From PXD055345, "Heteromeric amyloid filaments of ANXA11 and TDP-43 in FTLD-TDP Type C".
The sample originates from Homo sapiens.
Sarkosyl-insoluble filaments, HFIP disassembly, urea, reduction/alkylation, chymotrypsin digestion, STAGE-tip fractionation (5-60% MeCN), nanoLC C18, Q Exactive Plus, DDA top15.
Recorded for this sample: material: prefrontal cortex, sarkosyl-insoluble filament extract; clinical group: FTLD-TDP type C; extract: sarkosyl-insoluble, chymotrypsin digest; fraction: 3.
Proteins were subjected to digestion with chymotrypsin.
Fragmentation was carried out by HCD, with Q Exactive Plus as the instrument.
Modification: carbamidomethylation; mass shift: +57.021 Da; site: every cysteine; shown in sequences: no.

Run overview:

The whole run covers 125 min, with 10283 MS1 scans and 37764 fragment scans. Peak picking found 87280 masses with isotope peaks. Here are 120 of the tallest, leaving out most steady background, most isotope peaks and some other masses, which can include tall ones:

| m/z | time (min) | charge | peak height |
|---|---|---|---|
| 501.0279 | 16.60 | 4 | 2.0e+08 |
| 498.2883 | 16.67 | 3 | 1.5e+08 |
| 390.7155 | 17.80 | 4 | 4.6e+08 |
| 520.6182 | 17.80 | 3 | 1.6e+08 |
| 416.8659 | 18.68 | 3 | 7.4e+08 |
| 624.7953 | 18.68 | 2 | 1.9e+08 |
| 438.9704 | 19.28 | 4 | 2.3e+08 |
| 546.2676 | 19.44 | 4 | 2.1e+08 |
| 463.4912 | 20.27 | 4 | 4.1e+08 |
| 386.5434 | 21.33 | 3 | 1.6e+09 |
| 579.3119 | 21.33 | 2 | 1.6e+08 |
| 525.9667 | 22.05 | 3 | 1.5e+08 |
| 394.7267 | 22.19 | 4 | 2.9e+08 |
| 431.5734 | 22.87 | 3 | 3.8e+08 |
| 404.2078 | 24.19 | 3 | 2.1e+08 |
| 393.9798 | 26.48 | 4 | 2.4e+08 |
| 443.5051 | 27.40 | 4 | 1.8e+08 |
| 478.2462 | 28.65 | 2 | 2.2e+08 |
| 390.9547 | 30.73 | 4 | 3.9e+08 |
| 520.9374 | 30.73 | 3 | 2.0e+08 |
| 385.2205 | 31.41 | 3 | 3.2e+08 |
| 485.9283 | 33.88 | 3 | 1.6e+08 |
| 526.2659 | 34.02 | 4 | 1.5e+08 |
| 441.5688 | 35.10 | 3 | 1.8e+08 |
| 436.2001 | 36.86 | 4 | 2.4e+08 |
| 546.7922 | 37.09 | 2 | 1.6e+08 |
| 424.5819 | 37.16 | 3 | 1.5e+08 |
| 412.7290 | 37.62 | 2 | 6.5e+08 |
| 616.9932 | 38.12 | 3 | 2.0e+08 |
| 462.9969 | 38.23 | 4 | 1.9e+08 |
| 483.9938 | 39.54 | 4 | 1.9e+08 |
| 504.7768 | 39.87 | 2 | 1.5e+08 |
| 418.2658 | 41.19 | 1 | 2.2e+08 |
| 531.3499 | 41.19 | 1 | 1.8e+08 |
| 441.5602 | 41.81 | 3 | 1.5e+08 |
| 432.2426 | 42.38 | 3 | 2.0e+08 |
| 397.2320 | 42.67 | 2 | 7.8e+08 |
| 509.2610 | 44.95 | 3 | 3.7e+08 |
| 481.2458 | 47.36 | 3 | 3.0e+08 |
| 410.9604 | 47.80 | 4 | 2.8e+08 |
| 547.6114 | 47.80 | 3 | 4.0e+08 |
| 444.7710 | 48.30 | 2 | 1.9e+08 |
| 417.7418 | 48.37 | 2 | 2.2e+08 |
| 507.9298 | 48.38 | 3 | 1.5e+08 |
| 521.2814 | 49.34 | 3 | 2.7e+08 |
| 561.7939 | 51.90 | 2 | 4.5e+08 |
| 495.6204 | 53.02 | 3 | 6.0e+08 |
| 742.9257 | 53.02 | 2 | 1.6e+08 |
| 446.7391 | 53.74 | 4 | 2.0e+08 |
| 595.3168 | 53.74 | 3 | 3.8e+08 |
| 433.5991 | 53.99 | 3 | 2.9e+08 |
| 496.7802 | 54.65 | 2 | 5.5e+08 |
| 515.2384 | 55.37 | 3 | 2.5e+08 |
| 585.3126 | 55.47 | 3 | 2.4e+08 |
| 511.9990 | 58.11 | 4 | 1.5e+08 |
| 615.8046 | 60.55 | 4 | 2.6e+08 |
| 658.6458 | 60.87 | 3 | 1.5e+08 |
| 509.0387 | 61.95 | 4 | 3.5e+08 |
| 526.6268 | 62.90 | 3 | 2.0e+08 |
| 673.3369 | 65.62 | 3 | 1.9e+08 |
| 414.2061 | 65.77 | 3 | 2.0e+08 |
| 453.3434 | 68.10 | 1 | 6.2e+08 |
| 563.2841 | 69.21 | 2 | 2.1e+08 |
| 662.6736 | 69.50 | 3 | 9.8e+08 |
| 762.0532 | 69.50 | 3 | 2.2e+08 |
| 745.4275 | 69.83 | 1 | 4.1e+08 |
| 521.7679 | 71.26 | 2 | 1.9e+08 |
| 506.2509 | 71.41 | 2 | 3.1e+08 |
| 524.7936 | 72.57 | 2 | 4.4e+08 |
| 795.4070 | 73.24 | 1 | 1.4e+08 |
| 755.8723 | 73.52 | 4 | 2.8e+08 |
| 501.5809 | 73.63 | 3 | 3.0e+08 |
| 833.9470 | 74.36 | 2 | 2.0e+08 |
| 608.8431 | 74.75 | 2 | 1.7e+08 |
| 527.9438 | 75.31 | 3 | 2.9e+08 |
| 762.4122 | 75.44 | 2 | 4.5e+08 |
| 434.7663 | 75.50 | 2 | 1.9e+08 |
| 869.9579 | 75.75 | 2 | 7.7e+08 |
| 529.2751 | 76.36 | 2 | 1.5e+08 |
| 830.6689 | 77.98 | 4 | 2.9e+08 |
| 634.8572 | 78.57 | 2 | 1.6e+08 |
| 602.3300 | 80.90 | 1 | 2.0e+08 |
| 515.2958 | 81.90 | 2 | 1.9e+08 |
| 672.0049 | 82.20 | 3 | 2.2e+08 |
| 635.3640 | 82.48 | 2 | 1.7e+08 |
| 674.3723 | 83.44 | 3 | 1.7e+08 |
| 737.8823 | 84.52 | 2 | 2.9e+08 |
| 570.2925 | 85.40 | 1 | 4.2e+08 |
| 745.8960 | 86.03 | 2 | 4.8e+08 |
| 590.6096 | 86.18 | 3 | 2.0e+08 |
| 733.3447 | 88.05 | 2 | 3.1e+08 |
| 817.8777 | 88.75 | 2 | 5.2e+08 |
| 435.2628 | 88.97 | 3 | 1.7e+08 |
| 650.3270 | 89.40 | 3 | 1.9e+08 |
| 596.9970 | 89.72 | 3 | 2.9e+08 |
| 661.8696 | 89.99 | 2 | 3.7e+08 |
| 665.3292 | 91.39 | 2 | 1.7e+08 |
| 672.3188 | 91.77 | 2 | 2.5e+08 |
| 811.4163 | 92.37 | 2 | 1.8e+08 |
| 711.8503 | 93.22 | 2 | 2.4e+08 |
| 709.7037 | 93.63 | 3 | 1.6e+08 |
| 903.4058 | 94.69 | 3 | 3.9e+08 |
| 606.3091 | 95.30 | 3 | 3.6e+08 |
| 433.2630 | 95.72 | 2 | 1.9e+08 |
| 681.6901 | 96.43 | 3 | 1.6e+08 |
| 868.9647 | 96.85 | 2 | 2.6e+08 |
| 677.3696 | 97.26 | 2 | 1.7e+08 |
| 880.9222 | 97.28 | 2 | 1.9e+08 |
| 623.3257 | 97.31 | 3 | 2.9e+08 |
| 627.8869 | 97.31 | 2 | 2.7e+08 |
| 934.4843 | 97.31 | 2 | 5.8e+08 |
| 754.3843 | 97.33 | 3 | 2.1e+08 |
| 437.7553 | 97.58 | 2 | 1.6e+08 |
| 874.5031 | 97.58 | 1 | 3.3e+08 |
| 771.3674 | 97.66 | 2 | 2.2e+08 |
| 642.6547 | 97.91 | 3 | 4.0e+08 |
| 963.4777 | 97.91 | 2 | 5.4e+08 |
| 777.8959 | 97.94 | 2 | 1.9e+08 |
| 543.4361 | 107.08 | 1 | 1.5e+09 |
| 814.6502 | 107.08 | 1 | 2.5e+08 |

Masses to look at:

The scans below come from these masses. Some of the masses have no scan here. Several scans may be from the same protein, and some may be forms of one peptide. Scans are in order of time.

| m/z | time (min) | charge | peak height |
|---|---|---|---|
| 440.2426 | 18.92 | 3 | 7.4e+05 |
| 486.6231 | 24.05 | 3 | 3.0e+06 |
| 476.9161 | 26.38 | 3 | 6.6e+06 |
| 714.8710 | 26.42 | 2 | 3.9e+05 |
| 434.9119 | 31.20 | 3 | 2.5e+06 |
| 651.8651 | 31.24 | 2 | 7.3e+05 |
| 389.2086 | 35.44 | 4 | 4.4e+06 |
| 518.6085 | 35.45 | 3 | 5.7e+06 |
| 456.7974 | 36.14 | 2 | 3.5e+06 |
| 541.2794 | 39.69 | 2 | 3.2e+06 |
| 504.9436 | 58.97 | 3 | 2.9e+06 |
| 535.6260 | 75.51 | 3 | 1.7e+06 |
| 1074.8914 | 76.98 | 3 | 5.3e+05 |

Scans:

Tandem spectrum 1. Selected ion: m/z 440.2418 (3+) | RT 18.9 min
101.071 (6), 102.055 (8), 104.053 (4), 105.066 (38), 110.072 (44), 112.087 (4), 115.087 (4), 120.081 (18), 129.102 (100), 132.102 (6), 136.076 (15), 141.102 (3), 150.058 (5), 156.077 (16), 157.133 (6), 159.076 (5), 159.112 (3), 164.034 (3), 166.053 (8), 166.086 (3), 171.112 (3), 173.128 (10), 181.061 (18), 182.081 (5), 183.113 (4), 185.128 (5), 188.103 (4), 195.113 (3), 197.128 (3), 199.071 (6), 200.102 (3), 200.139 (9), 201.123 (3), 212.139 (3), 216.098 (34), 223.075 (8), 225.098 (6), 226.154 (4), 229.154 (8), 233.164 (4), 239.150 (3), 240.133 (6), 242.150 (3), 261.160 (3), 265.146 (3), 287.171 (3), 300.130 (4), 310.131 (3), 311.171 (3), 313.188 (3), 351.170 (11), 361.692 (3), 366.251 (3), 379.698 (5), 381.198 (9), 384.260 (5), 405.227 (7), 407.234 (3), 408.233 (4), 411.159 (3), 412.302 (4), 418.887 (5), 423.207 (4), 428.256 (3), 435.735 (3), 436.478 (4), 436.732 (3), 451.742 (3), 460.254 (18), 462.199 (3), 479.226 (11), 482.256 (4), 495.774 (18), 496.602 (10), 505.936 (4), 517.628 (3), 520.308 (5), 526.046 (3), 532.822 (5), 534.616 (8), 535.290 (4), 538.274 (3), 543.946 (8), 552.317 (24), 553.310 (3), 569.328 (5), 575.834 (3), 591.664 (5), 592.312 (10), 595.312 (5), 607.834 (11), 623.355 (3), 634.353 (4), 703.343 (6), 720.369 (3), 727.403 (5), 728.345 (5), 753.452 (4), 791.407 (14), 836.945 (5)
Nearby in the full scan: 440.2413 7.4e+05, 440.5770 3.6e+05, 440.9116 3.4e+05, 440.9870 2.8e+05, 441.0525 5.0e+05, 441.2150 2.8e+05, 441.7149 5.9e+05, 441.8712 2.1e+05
Putative peptide: SQLAKAQLQKGM[Oxidation] (99%)
Protein: Clathrin heavy chain 1 (CLTC, Q00610)
Assigned peaks: 101.071 Q immonium | 102.055 y1-CH4SO | 104.053 M immonium | 159.076 y2-CH4SO | 166.053 y1 | 188.103 a2 | 199.071 b2-NH3 | 216.098 b2 | 223.075 y2 | 287.171 y3-CH4SO | 311.171 b3-H2O | 313.188 internal QLA | 351.170 y3 | 384.260 internal LAKA | 428.256 y8-CH4SO^2+ | 451.742 y8-NH3^2+ | 460.254 y8^2+ | 462.199 y4-NH3 | 479.226 y4 | 495.774 y9^2+ | 552.317 y10^2+ | 592.312 y5 | 607.834 y11-NH3^2+ | 703.343 y6-NH3 | 720.369 y6 | 727.403 b7 | 791.407 y7

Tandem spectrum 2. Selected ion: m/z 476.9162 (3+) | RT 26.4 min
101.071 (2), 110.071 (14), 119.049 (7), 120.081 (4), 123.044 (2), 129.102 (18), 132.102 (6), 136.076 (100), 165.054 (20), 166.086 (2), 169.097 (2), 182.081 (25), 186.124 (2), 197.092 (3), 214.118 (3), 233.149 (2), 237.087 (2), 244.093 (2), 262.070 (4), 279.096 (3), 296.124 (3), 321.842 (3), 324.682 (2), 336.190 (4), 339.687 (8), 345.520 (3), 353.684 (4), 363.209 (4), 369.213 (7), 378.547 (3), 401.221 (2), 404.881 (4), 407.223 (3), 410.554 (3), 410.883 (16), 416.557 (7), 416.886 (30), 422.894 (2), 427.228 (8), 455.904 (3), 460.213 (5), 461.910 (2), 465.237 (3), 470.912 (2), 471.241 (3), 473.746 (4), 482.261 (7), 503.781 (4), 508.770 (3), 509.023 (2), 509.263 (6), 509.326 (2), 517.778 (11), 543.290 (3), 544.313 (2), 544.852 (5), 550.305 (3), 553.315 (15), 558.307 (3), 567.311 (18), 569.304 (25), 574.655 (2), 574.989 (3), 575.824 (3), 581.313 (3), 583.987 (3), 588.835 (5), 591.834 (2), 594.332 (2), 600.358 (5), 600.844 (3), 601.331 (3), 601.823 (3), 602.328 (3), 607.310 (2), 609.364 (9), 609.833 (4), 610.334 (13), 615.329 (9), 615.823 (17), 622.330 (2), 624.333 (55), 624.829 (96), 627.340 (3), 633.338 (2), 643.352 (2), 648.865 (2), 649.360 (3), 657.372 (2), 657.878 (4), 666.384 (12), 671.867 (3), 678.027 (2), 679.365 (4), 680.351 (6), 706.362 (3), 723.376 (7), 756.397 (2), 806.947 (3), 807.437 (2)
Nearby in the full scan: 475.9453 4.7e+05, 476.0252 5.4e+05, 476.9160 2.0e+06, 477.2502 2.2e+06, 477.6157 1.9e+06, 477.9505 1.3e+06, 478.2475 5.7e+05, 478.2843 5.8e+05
Putative peptide: SPRLDHTRAVNY (99%)
Protein: Clathrin heavy chain 1 (CLTC, Q00610)
Assigned peaks: 110.071 H immonium | 136.076 Y immonium | 182.081 y1 | 186.124 internal VN-CO | 214.118 internal VN | 279.096 y2-NH3 | 296.124 y2 | 353.684 b6^2+ | 470.912 p-H2O^3+ | 471.241 p-NH3^3+ | 473.746 b8-NH3^2+ | 482.261 b8^2+ | 508.770 b9-H2O^2+ | 509.263 b9-NH3^2+ | 517.778 b9^2+ | 558.307 b10-H2O^2+ | 567.311 b10^2+ | 569.304 b5 | 615.329 b11-H2O^2+ | 615.823 b11-NH3^2+ | 622.330 y5 | 624.333 b11^2+ | 706.362 b6 | 723.376 y6

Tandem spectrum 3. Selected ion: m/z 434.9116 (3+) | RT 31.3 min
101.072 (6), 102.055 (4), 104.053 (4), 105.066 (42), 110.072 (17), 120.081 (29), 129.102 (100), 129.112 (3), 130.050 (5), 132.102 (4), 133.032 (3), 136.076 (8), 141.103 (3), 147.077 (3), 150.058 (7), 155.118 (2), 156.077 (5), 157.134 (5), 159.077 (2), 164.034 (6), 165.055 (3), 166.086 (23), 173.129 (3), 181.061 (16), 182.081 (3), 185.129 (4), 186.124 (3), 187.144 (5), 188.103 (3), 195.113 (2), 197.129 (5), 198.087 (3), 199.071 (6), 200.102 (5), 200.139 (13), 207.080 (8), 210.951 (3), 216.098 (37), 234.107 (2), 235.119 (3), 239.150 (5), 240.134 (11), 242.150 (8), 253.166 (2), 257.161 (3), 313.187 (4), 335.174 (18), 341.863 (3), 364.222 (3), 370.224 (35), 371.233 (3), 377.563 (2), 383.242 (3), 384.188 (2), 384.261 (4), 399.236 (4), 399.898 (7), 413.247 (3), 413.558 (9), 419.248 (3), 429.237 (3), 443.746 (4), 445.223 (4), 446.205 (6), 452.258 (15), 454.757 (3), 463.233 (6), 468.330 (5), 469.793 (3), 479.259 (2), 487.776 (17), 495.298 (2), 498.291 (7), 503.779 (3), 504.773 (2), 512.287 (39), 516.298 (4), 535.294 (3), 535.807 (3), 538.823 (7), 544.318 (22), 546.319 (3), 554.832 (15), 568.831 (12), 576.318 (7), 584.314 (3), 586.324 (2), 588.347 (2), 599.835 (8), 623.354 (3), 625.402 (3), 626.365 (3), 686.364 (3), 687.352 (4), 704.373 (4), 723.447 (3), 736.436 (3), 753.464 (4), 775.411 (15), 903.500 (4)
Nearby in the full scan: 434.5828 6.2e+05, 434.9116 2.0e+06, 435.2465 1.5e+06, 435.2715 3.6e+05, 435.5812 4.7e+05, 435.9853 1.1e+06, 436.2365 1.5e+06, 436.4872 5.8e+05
Compared with scan 1, the neutral mass is about 15.99 Da lighter. Shared peaks include that scan's b2. Shifted by that mass: scan 1's y1 to 150.058, y2 to 207.080, y3 to 335.174, y4 to 463.233, y5 to 576.318.
Putative peptide: SQLAKAQLQKGM (99%)
Protein: Clathrin heavy chain 1 (CLTC, Q00610)
Assigned peaks: 101.072 Q immonium | 104.053 M immonium | 150.058 y1 | 188.103 a2 | 198.087 b2-H2O | 199.071 b2-NH3 | 207.080 y2 | 216.098 b2 | 313.187 internal QLA | 335.174 y3 | 384.261 internal LAKA | 399.236 internal AKAQ | 429.237 p-NH3^3+ | 443.746 y8-NH3^2+ | 445.223 y4-H2O | 446.205 y4-NH3 | 452.258 y8^2+ | 463.233 y4 | 479.259 y9-NH3^2+ | 487.776 y9^2+ | 535.807 y10-NH3^2+ | 544.318 y10^2+ | 576.318 y5 | 599.835 y11-NH3^2+ | 687.352 y6-NH3 | 704.373 y6 | 775.411 y7 | 903.500 y8

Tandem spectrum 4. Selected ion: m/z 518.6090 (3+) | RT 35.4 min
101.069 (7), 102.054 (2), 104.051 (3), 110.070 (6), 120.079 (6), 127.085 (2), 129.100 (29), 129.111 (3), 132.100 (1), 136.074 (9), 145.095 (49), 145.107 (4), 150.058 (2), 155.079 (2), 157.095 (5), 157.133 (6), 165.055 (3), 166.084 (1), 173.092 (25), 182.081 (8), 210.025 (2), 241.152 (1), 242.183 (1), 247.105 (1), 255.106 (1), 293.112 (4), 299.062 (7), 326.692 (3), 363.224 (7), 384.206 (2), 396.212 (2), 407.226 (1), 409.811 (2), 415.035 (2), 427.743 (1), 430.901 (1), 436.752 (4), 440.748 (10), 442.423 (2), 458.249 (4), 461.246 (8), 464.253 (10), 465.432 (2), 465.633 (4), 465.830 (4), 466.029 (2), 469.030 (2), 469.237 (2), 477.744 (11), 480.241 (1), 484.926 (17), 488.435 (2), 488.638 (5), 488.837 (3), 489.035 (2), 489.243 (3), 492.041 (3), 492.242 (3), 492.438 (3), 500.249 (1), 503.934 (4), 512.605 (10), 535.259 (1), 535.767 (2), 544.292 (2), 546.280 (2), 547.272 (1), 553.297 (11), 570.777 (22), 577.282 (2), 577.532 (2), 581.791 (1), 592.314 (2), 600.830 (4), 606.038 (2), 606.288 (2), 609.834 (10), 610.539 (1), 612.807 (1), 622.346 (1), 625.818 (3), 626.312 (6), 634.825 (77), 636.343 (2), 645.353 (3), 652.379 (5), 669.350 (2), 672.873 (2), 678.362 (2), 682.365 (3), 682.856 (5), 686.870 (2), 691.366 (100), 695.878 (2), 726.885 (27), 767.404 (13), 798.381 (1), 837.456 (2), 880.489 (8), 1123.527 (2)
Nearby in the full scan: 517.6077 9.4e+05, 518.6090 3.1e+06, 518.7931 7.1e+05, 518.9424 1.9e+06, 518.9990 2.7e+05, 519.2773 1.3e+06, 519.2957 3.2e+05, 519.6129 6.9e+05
Putative peptide: TAIKADRTRVMEY (99%)
Protein: Clathrin heavy chain 1 (CLTC, Q00610) (or a close relative)
Assigned peaks: 102.054 E immonium | 104.051 M immonium | 136.074 Y immonium | 145.095 a2 | 155.079 b2-H2O | 173.092 b2 | 182.081 y1 | 293.112 y2-H2O | 461.246 y11^3+ | 477.744 y7^2+ | 484.926 y12^3+ | 512.605 p-H2O^3+ | 535.259 y8^2+ | 570.777 y9^2+ | 622.346 b11^2+ | 625.818 y10-H2O^2+ | 626.312 y10-NH3^2+ | 634.825 y10^2+ | 678.362 b12-NH3^2+ | 682.365 y11-H2O^2+ | 682.856 y11-NH3^2+ | 686.870 b12^2+ | 691.366 y11^2+ | 726.885 y12^2+ | 798.381 y6 | 1123.527 y9-NH3

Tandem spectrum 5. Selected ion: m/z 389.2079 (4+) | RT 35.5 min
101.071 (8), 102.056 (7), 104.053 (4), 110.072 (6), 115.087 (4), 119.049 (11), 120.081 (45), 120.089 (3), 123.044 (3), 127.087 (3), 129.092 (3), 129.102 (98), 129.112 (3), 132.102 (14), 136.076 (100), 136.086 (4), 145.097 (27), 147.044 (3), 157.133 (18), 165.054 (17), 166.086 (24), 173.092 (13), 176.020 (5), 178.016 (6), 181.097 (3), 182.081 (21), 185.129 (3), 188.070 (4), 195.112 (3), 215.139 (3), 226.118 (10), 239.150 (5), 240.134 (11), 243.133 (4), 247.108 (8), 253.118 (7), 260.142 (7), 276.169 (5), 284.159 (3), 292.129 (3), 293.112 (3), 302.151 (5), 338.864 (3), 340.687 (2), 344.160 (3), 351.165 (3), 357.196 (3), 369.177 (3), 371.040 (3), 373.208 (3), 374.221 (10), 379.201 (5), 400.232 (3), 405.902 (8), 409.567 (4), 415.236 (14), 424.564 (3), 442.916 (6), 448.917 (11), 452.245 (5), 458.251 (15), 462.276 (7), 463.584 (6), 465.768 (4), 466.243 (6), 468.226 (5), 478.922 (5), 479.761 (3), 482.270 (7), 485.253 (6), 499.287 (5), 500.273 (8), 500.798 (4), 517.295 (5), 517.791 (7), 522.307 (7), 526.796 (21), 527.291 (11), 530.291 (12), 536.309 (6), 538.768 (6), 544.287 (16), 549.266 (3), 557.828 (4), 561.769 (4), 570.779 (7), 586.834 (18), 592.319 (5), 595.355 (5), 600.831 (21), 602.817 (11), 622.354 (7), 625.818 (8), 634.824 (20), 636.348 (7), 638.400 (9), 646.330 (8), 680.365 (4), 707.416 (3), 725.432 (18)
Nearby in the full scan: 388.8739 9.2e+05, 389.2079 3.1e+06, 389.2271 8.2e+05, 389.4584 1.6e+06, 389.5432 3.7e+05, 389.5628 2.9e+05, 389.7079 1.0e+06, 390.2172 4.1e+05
Same neutral mass as scan 4, in a different charge state and at about the same time. The peaks in common include that scan's b2, b11^2+, y1, y9^2+ and y10^2+.
Putative peptide: TAIKADRTRVMEY (90%)
Protein: Clathrin heavy chain 1 (CLTC, Q00610) (or a close relative)
Assigned peaks: 102.056 E immonium | 104.053 M immonium | 129.112 R immonium | 136.076 Y immonium | 145.097 a2 | 173.092 b2 | 182.081 y1 | 293.112 y2-H2O | 415.236 b11^3+ | 458.251 b12^3+ | 561.769 y9-H2O^2+ | 570.779 y9^2+ | 622.354 b11^2+ | 625.818 y10-H2O^2+ | 634.824 y10^2+

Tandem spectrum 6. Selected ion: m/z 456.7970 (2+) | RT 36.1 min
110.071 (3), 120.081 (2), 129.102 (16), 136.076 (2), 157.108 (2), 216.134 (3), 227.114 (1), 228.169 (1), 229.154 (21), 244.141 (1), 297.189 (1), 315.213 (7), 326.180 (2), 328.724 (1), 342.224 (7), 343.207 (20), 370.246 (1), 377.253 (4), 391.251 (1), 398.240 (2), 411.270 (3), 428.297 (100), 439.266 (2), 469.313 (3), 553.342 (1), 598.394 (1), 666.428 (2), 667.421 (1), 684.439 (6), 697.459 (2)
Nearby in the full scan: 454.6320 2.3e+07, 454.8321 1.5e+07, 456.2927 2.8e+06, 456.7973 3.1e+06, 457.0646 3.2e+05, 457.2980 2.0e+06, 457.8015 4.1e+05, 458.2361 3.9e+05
Putative peptide: SKVKQLPL (99%)
Protein: Clathrin heavy chain 1 (CLTC, Q00610)
Assigned peaks: 216.134 b2 | 229.154 y2 | 297.189 b3-H2O | 391.251 b7^2+ | 553.342 b5-H2O | 598.394 y5 | 666.428 b6-H2O | 684.439 b6 | 697.459 y6

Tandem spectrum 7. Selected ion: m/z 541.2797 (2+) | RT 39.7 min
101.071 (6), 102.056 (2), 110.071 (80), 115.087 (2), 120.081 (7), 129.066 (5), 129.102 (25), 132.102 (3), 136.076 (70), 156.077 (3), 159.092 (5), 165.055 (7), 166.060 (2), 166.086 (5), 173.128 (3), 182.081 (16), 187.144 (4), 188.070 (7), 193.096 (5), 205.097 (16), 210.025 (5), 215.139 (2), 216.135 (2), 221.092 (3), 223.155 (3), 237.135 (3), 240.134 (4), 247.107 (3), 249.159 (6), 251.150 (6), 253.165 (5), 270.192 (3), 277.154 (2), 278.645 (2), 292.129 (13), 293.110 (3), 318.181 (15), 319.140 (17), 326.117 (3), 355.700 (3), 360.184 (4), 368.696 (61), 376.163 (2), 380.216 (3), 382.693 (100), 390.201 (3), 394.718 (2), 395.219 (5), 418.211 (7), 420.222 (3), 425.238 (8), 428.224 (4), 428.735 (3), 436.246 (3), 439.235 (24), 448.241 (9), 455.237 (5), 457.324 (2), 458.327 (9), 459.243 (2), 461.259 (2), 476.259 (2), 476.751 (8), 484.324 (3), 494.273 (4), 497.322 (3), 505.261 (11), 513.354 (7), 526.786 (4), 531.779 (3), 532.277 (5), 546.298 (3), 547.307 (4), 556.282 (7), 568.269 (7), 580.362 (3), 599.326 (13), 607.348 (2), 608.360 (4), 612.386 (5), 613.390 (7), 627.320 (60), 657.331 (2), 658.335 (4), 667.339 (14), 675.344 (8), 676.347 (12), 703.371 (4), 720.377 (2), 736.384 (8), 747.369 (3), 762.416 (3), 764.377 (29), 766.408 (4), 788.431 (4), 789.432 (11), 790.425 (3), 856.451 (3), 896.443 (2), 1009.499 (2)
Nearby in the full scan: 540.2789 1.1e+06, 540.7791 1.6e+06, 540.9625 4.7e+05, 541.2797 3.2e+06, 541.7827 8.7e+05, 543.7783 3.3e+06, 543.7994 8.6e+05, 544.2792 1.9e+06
Putative peptide: RAAEQAHLW (98%)
Protein: Clathrin heavy chain 1 (CLTC, Q00610) (or a close relative)
Assigned peaks: 101.071 Q immonium | 102.056 E immonium | 110.071 H immonium | 159.092 W immonium | 205.097 y1 | 278.645 b5^2+ | 318.181 y2 | 382.693 b7^2+ | 428.224 b4 | 439.235 b8^2+ | 455.237 y3 | 532.277 p-H2O^2+ | 556.282 b5 | 599.326 a6 | 627.320 b6 | 736.384 a7 | 764.377 b7

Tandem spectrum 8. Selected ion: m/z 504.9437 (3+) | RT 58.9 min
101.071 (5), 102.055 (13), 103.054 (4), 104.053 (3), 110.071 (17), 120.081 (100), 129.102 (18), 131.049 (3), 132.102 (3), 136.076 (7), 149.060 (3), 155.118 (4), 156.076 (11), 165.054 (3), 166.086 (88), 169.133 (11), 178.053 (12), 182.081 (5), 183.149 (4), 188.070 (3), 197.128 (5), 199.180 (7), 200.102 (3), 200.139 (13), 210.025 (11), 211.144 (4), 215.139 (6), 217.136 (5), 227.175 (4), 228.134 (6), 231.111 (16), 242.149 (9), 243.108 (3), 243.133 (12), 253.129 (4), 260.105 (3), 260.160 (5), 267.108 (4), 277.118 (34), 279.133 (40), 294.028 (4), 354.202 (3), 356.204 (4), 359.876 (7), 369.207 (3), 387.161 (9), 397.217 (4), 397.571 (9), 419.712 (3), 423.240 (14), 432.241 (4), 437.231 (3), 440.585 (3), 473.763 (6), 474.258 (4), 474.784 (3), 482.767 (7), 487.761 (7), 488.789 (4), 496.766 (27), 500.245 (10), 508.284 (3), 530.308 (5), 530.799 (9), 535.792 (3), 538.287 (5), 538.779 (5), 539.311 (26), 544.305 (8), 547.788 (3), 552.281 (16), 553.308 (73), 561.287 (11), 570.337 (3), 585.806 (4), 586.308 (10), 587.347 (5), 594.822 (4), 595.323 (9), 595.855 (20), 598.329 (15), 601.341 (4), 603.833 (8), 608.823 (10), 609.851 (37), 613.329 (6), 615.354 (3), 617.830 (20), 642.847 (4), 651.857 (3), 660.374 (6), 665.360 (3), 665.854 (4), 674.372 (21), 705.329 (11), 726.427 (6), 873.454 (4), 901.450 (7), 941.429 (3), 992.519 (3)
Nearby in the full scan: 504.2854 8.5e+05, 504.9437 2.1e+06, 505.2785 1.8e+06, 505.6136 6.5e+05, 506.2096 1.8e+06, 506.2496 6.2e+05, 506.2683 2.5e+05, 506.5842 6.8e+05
Putative peptide: AQRLEKHELIEF (99%)
Protein: Clathrin heavy chain 1 (CLTC, Q00610)
Assigned peaks: 101.071 Q immonium | 102.055 E immonium | 110.071 H immonium | 120.081 F immonium | 166.086 y1 | 199.180 internal LI-CO | 200.102 b2 | 215.139 internal LE-CO | 227.175 internal LI | 243.133 internal LE | 267.108 internal HE | 277.118 y2-H2O | 356.204 b3 | 423.240 b7-H2O^2+ | 432.241 b7^2+ | 487.761 b8-H2O^2+ | 496.766 b8^2+ | 508.284 internal LEKH | 544.305 b9-H2O^2+ | 553.308 b9^2+ | 570.337 a5 | 598.329 b5 | 601.341 b10-NH3^2+ | 609.851 b10^2+ | 665.360 b11-H2O^2+ | 665.854 b11-NH3^2+ | 674.372 b11^2+ | 726.427 b6 | 992.519 b8

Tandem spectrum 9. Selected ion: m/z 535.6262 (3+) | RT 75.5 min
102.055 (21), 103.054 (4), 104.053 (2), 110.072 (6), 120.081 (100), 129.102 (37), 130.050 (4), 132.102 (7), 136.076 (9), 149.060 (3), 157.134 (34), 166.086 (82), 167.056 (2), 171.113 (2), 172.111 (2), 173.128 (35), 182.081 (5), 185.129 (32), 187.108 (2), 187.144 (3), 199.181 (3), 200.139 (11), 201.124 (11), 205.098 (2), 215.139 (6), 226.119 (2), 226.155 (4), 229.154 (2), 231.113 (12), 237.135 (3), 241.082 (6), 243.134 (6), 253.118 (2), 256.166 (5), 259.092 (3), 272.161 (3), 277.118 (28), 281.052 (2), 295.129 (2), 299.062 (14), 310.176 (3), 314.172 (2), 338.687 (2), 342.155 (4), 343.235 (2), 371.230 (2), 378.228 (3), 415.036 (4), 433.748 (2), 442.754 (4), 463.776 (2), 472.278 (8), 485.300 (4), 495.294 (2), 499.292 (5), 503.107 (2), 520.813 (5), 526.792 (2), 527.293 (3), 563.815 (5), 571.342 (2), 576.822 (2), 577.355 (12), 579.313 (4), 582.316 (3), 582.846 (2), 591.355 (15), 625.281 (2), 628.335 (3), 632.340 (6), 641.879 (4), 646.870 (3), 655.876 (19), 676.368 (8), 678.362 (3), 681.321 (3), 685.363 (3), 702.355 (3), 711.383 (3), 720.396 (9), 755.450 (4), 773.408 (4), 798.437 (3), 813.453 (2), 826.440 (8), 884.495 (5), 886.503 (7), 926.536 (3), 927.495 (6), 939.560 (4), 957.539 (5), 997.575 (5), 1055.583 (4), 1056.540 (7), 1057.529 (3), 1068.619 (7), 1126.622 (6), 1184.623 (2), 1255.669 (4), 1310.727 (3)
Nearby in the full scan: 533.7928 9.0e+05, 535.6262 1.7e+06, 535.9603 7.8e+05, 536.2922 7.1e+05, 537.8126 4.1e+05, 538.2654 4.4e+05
Putative peptide: ALAKTNRLAELEEF (99%)
Protein: Clathrin heavy chain 1 (CLTC, Q00610)
Assigned peaks: 102.055 E immonium | 120.081 F immonium | 157.134 a2 | 166.086 y1 | 185.129 b2 | 200.139 internal AK | 215.139 internal EL-CO | 241.082 internal EE-H2O | 243.134 internal EL | 256.166 b3 | 259.092 internal EE | 277.118 y2-H2O | 295.129 y2 | 314.172 internal LAE | 378.228 b7^2+ | 485.300 b5 | 582.316 b6-NH3 | 582.846 b11-NH3^2+ | 591.355 b11^2+ | 646.870 b12-H2O^2+ | 655.876 b12^2+ | 702.355 y12-NH3^2+ | 711.383 b13-H2O^2+ | 720.396 b13^2+ | 755.450 b7 | 939.560 b9 | 1068.619 b10 | 1310.727 b12

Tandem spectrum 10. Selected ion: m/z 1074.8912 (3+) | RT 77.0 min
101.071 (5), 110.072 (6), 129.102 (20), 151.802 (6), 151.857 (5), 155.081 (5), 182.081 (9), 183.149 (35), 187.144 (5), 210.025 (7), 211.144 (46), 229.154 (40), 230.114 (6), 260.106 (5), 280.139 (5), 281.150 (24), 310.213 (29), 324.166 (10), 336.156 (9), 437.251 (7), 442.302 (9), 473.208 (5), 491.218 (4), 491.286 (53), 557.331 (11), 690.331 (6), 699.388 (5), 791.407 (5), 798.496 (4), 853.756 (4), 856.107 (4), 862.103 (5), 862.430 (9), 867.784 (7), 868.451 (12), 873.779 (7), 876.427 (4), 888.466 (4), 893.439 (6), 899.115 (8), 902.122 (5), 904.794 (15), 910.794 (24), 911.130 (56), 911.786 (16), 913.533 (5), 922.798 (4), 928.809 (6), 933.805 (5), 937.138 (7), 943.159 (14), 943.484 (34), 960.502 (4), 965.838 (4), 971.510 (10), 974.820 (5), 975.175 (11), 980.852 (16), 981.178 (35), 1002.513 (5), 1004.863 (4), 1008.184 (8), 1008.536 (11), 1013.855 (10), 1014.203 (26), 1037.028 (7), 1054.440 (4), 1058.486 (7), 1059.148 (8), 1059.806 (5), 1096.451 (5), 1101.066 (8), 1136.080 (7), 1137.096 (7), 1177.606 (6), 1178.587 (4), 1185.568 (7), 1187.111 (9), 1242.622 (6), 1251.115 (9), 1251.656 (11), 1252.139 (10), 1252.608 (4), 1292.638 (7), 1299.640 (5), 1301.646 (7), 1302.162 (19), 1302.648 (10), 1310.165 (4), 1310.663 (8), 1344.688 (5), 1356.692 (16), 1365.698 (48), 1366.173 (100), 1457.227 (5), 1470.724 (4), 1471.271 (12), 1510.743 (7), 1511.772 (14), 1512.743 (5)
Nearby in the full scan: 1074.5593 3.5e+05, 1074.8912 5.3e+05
Putative peptide: LTKVDKLDASESLRKEEEQ[Deamidated]ATETQPIVY with an M+1 precursor (65%); else LTKVDKLDASESLRKEEEQATETQPIVY with an M+2 precursor (25%)
Protein: Clathrin heavy chain 1 (CLTC, Q00610)
Assigned peaks (best match): 101.071 Q immonium | 182.081 y1 | 187.144 a2 | 281.150 y2 | 310.213 internal PIV | 442.302 b4 | 491.286 y4 | 557.331 b5 | 798.496 b7 | 913.533 b8 | 1002.513 y17-H2O^2+ | 1101.066 b19^2+ | 1178.587 b21-NH3^2+ | 1187.111 b21^2+ | 1242.622 b22-H2O^2+ | 1302.162 b23^2+ | 1366.173 b24^2+ | 1471.271 b26^2+ | 1511.772 b27-H2O^2+

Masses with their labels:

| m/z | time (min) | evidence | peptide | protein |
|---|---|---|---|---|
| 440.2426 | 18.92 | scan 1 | SQLAKAQLQKGM[Oxidation] | CLTC |
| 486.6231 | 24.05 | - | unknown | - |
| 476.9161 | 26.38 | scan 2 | SPRLDHTRAVNY | CLTC |
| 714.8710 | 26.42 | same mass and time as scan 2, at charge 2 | SPRLDHTRAVNY | CLTC |
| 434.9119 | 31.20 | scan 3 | SQLAKAQLQKGM | CLTC |
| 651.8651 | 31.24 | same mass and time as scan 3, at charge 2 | SQLAKAQLQKGM | CLTC |
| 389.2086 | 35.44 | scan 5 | TAIKADRTRVMEY | CLTC (or a close relative) |
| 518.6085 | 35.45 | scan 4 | TAIKADRTRVMEY | CLTC (or a close relative) |
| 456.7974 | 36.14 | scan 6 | SKVKQLPL | CLTC |
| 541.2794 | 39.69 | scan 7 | RAAEQAHLW | CLTC (or a close relative) |
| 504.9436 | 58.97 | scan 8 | AQRLEKHELIEF | CLTC |
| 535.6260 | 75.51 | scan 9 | ALAKTNRLAELEEF | CLTC |
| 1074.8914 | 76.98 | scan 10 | LTKVDKLDASESLRKEEEQ[Deamidated]ATETQPIVY with an M+1 precursor (uncertain) | CLTC |

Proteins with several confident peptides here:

- Scans 1, 2, 3, 4, 5, 6, 7, 8, 9 and 10: 8 peptides of Clathrin heavy chain 1 (CLTC, Q00610). These scans cover residues 1031-1043, 1109-1120, 1176-1189, 1350-1358, 1427-1438, 1440-1447, 1496-1507 and 1607-1634 of its 1675 residues. 2 of the peptides could also come from a close relative.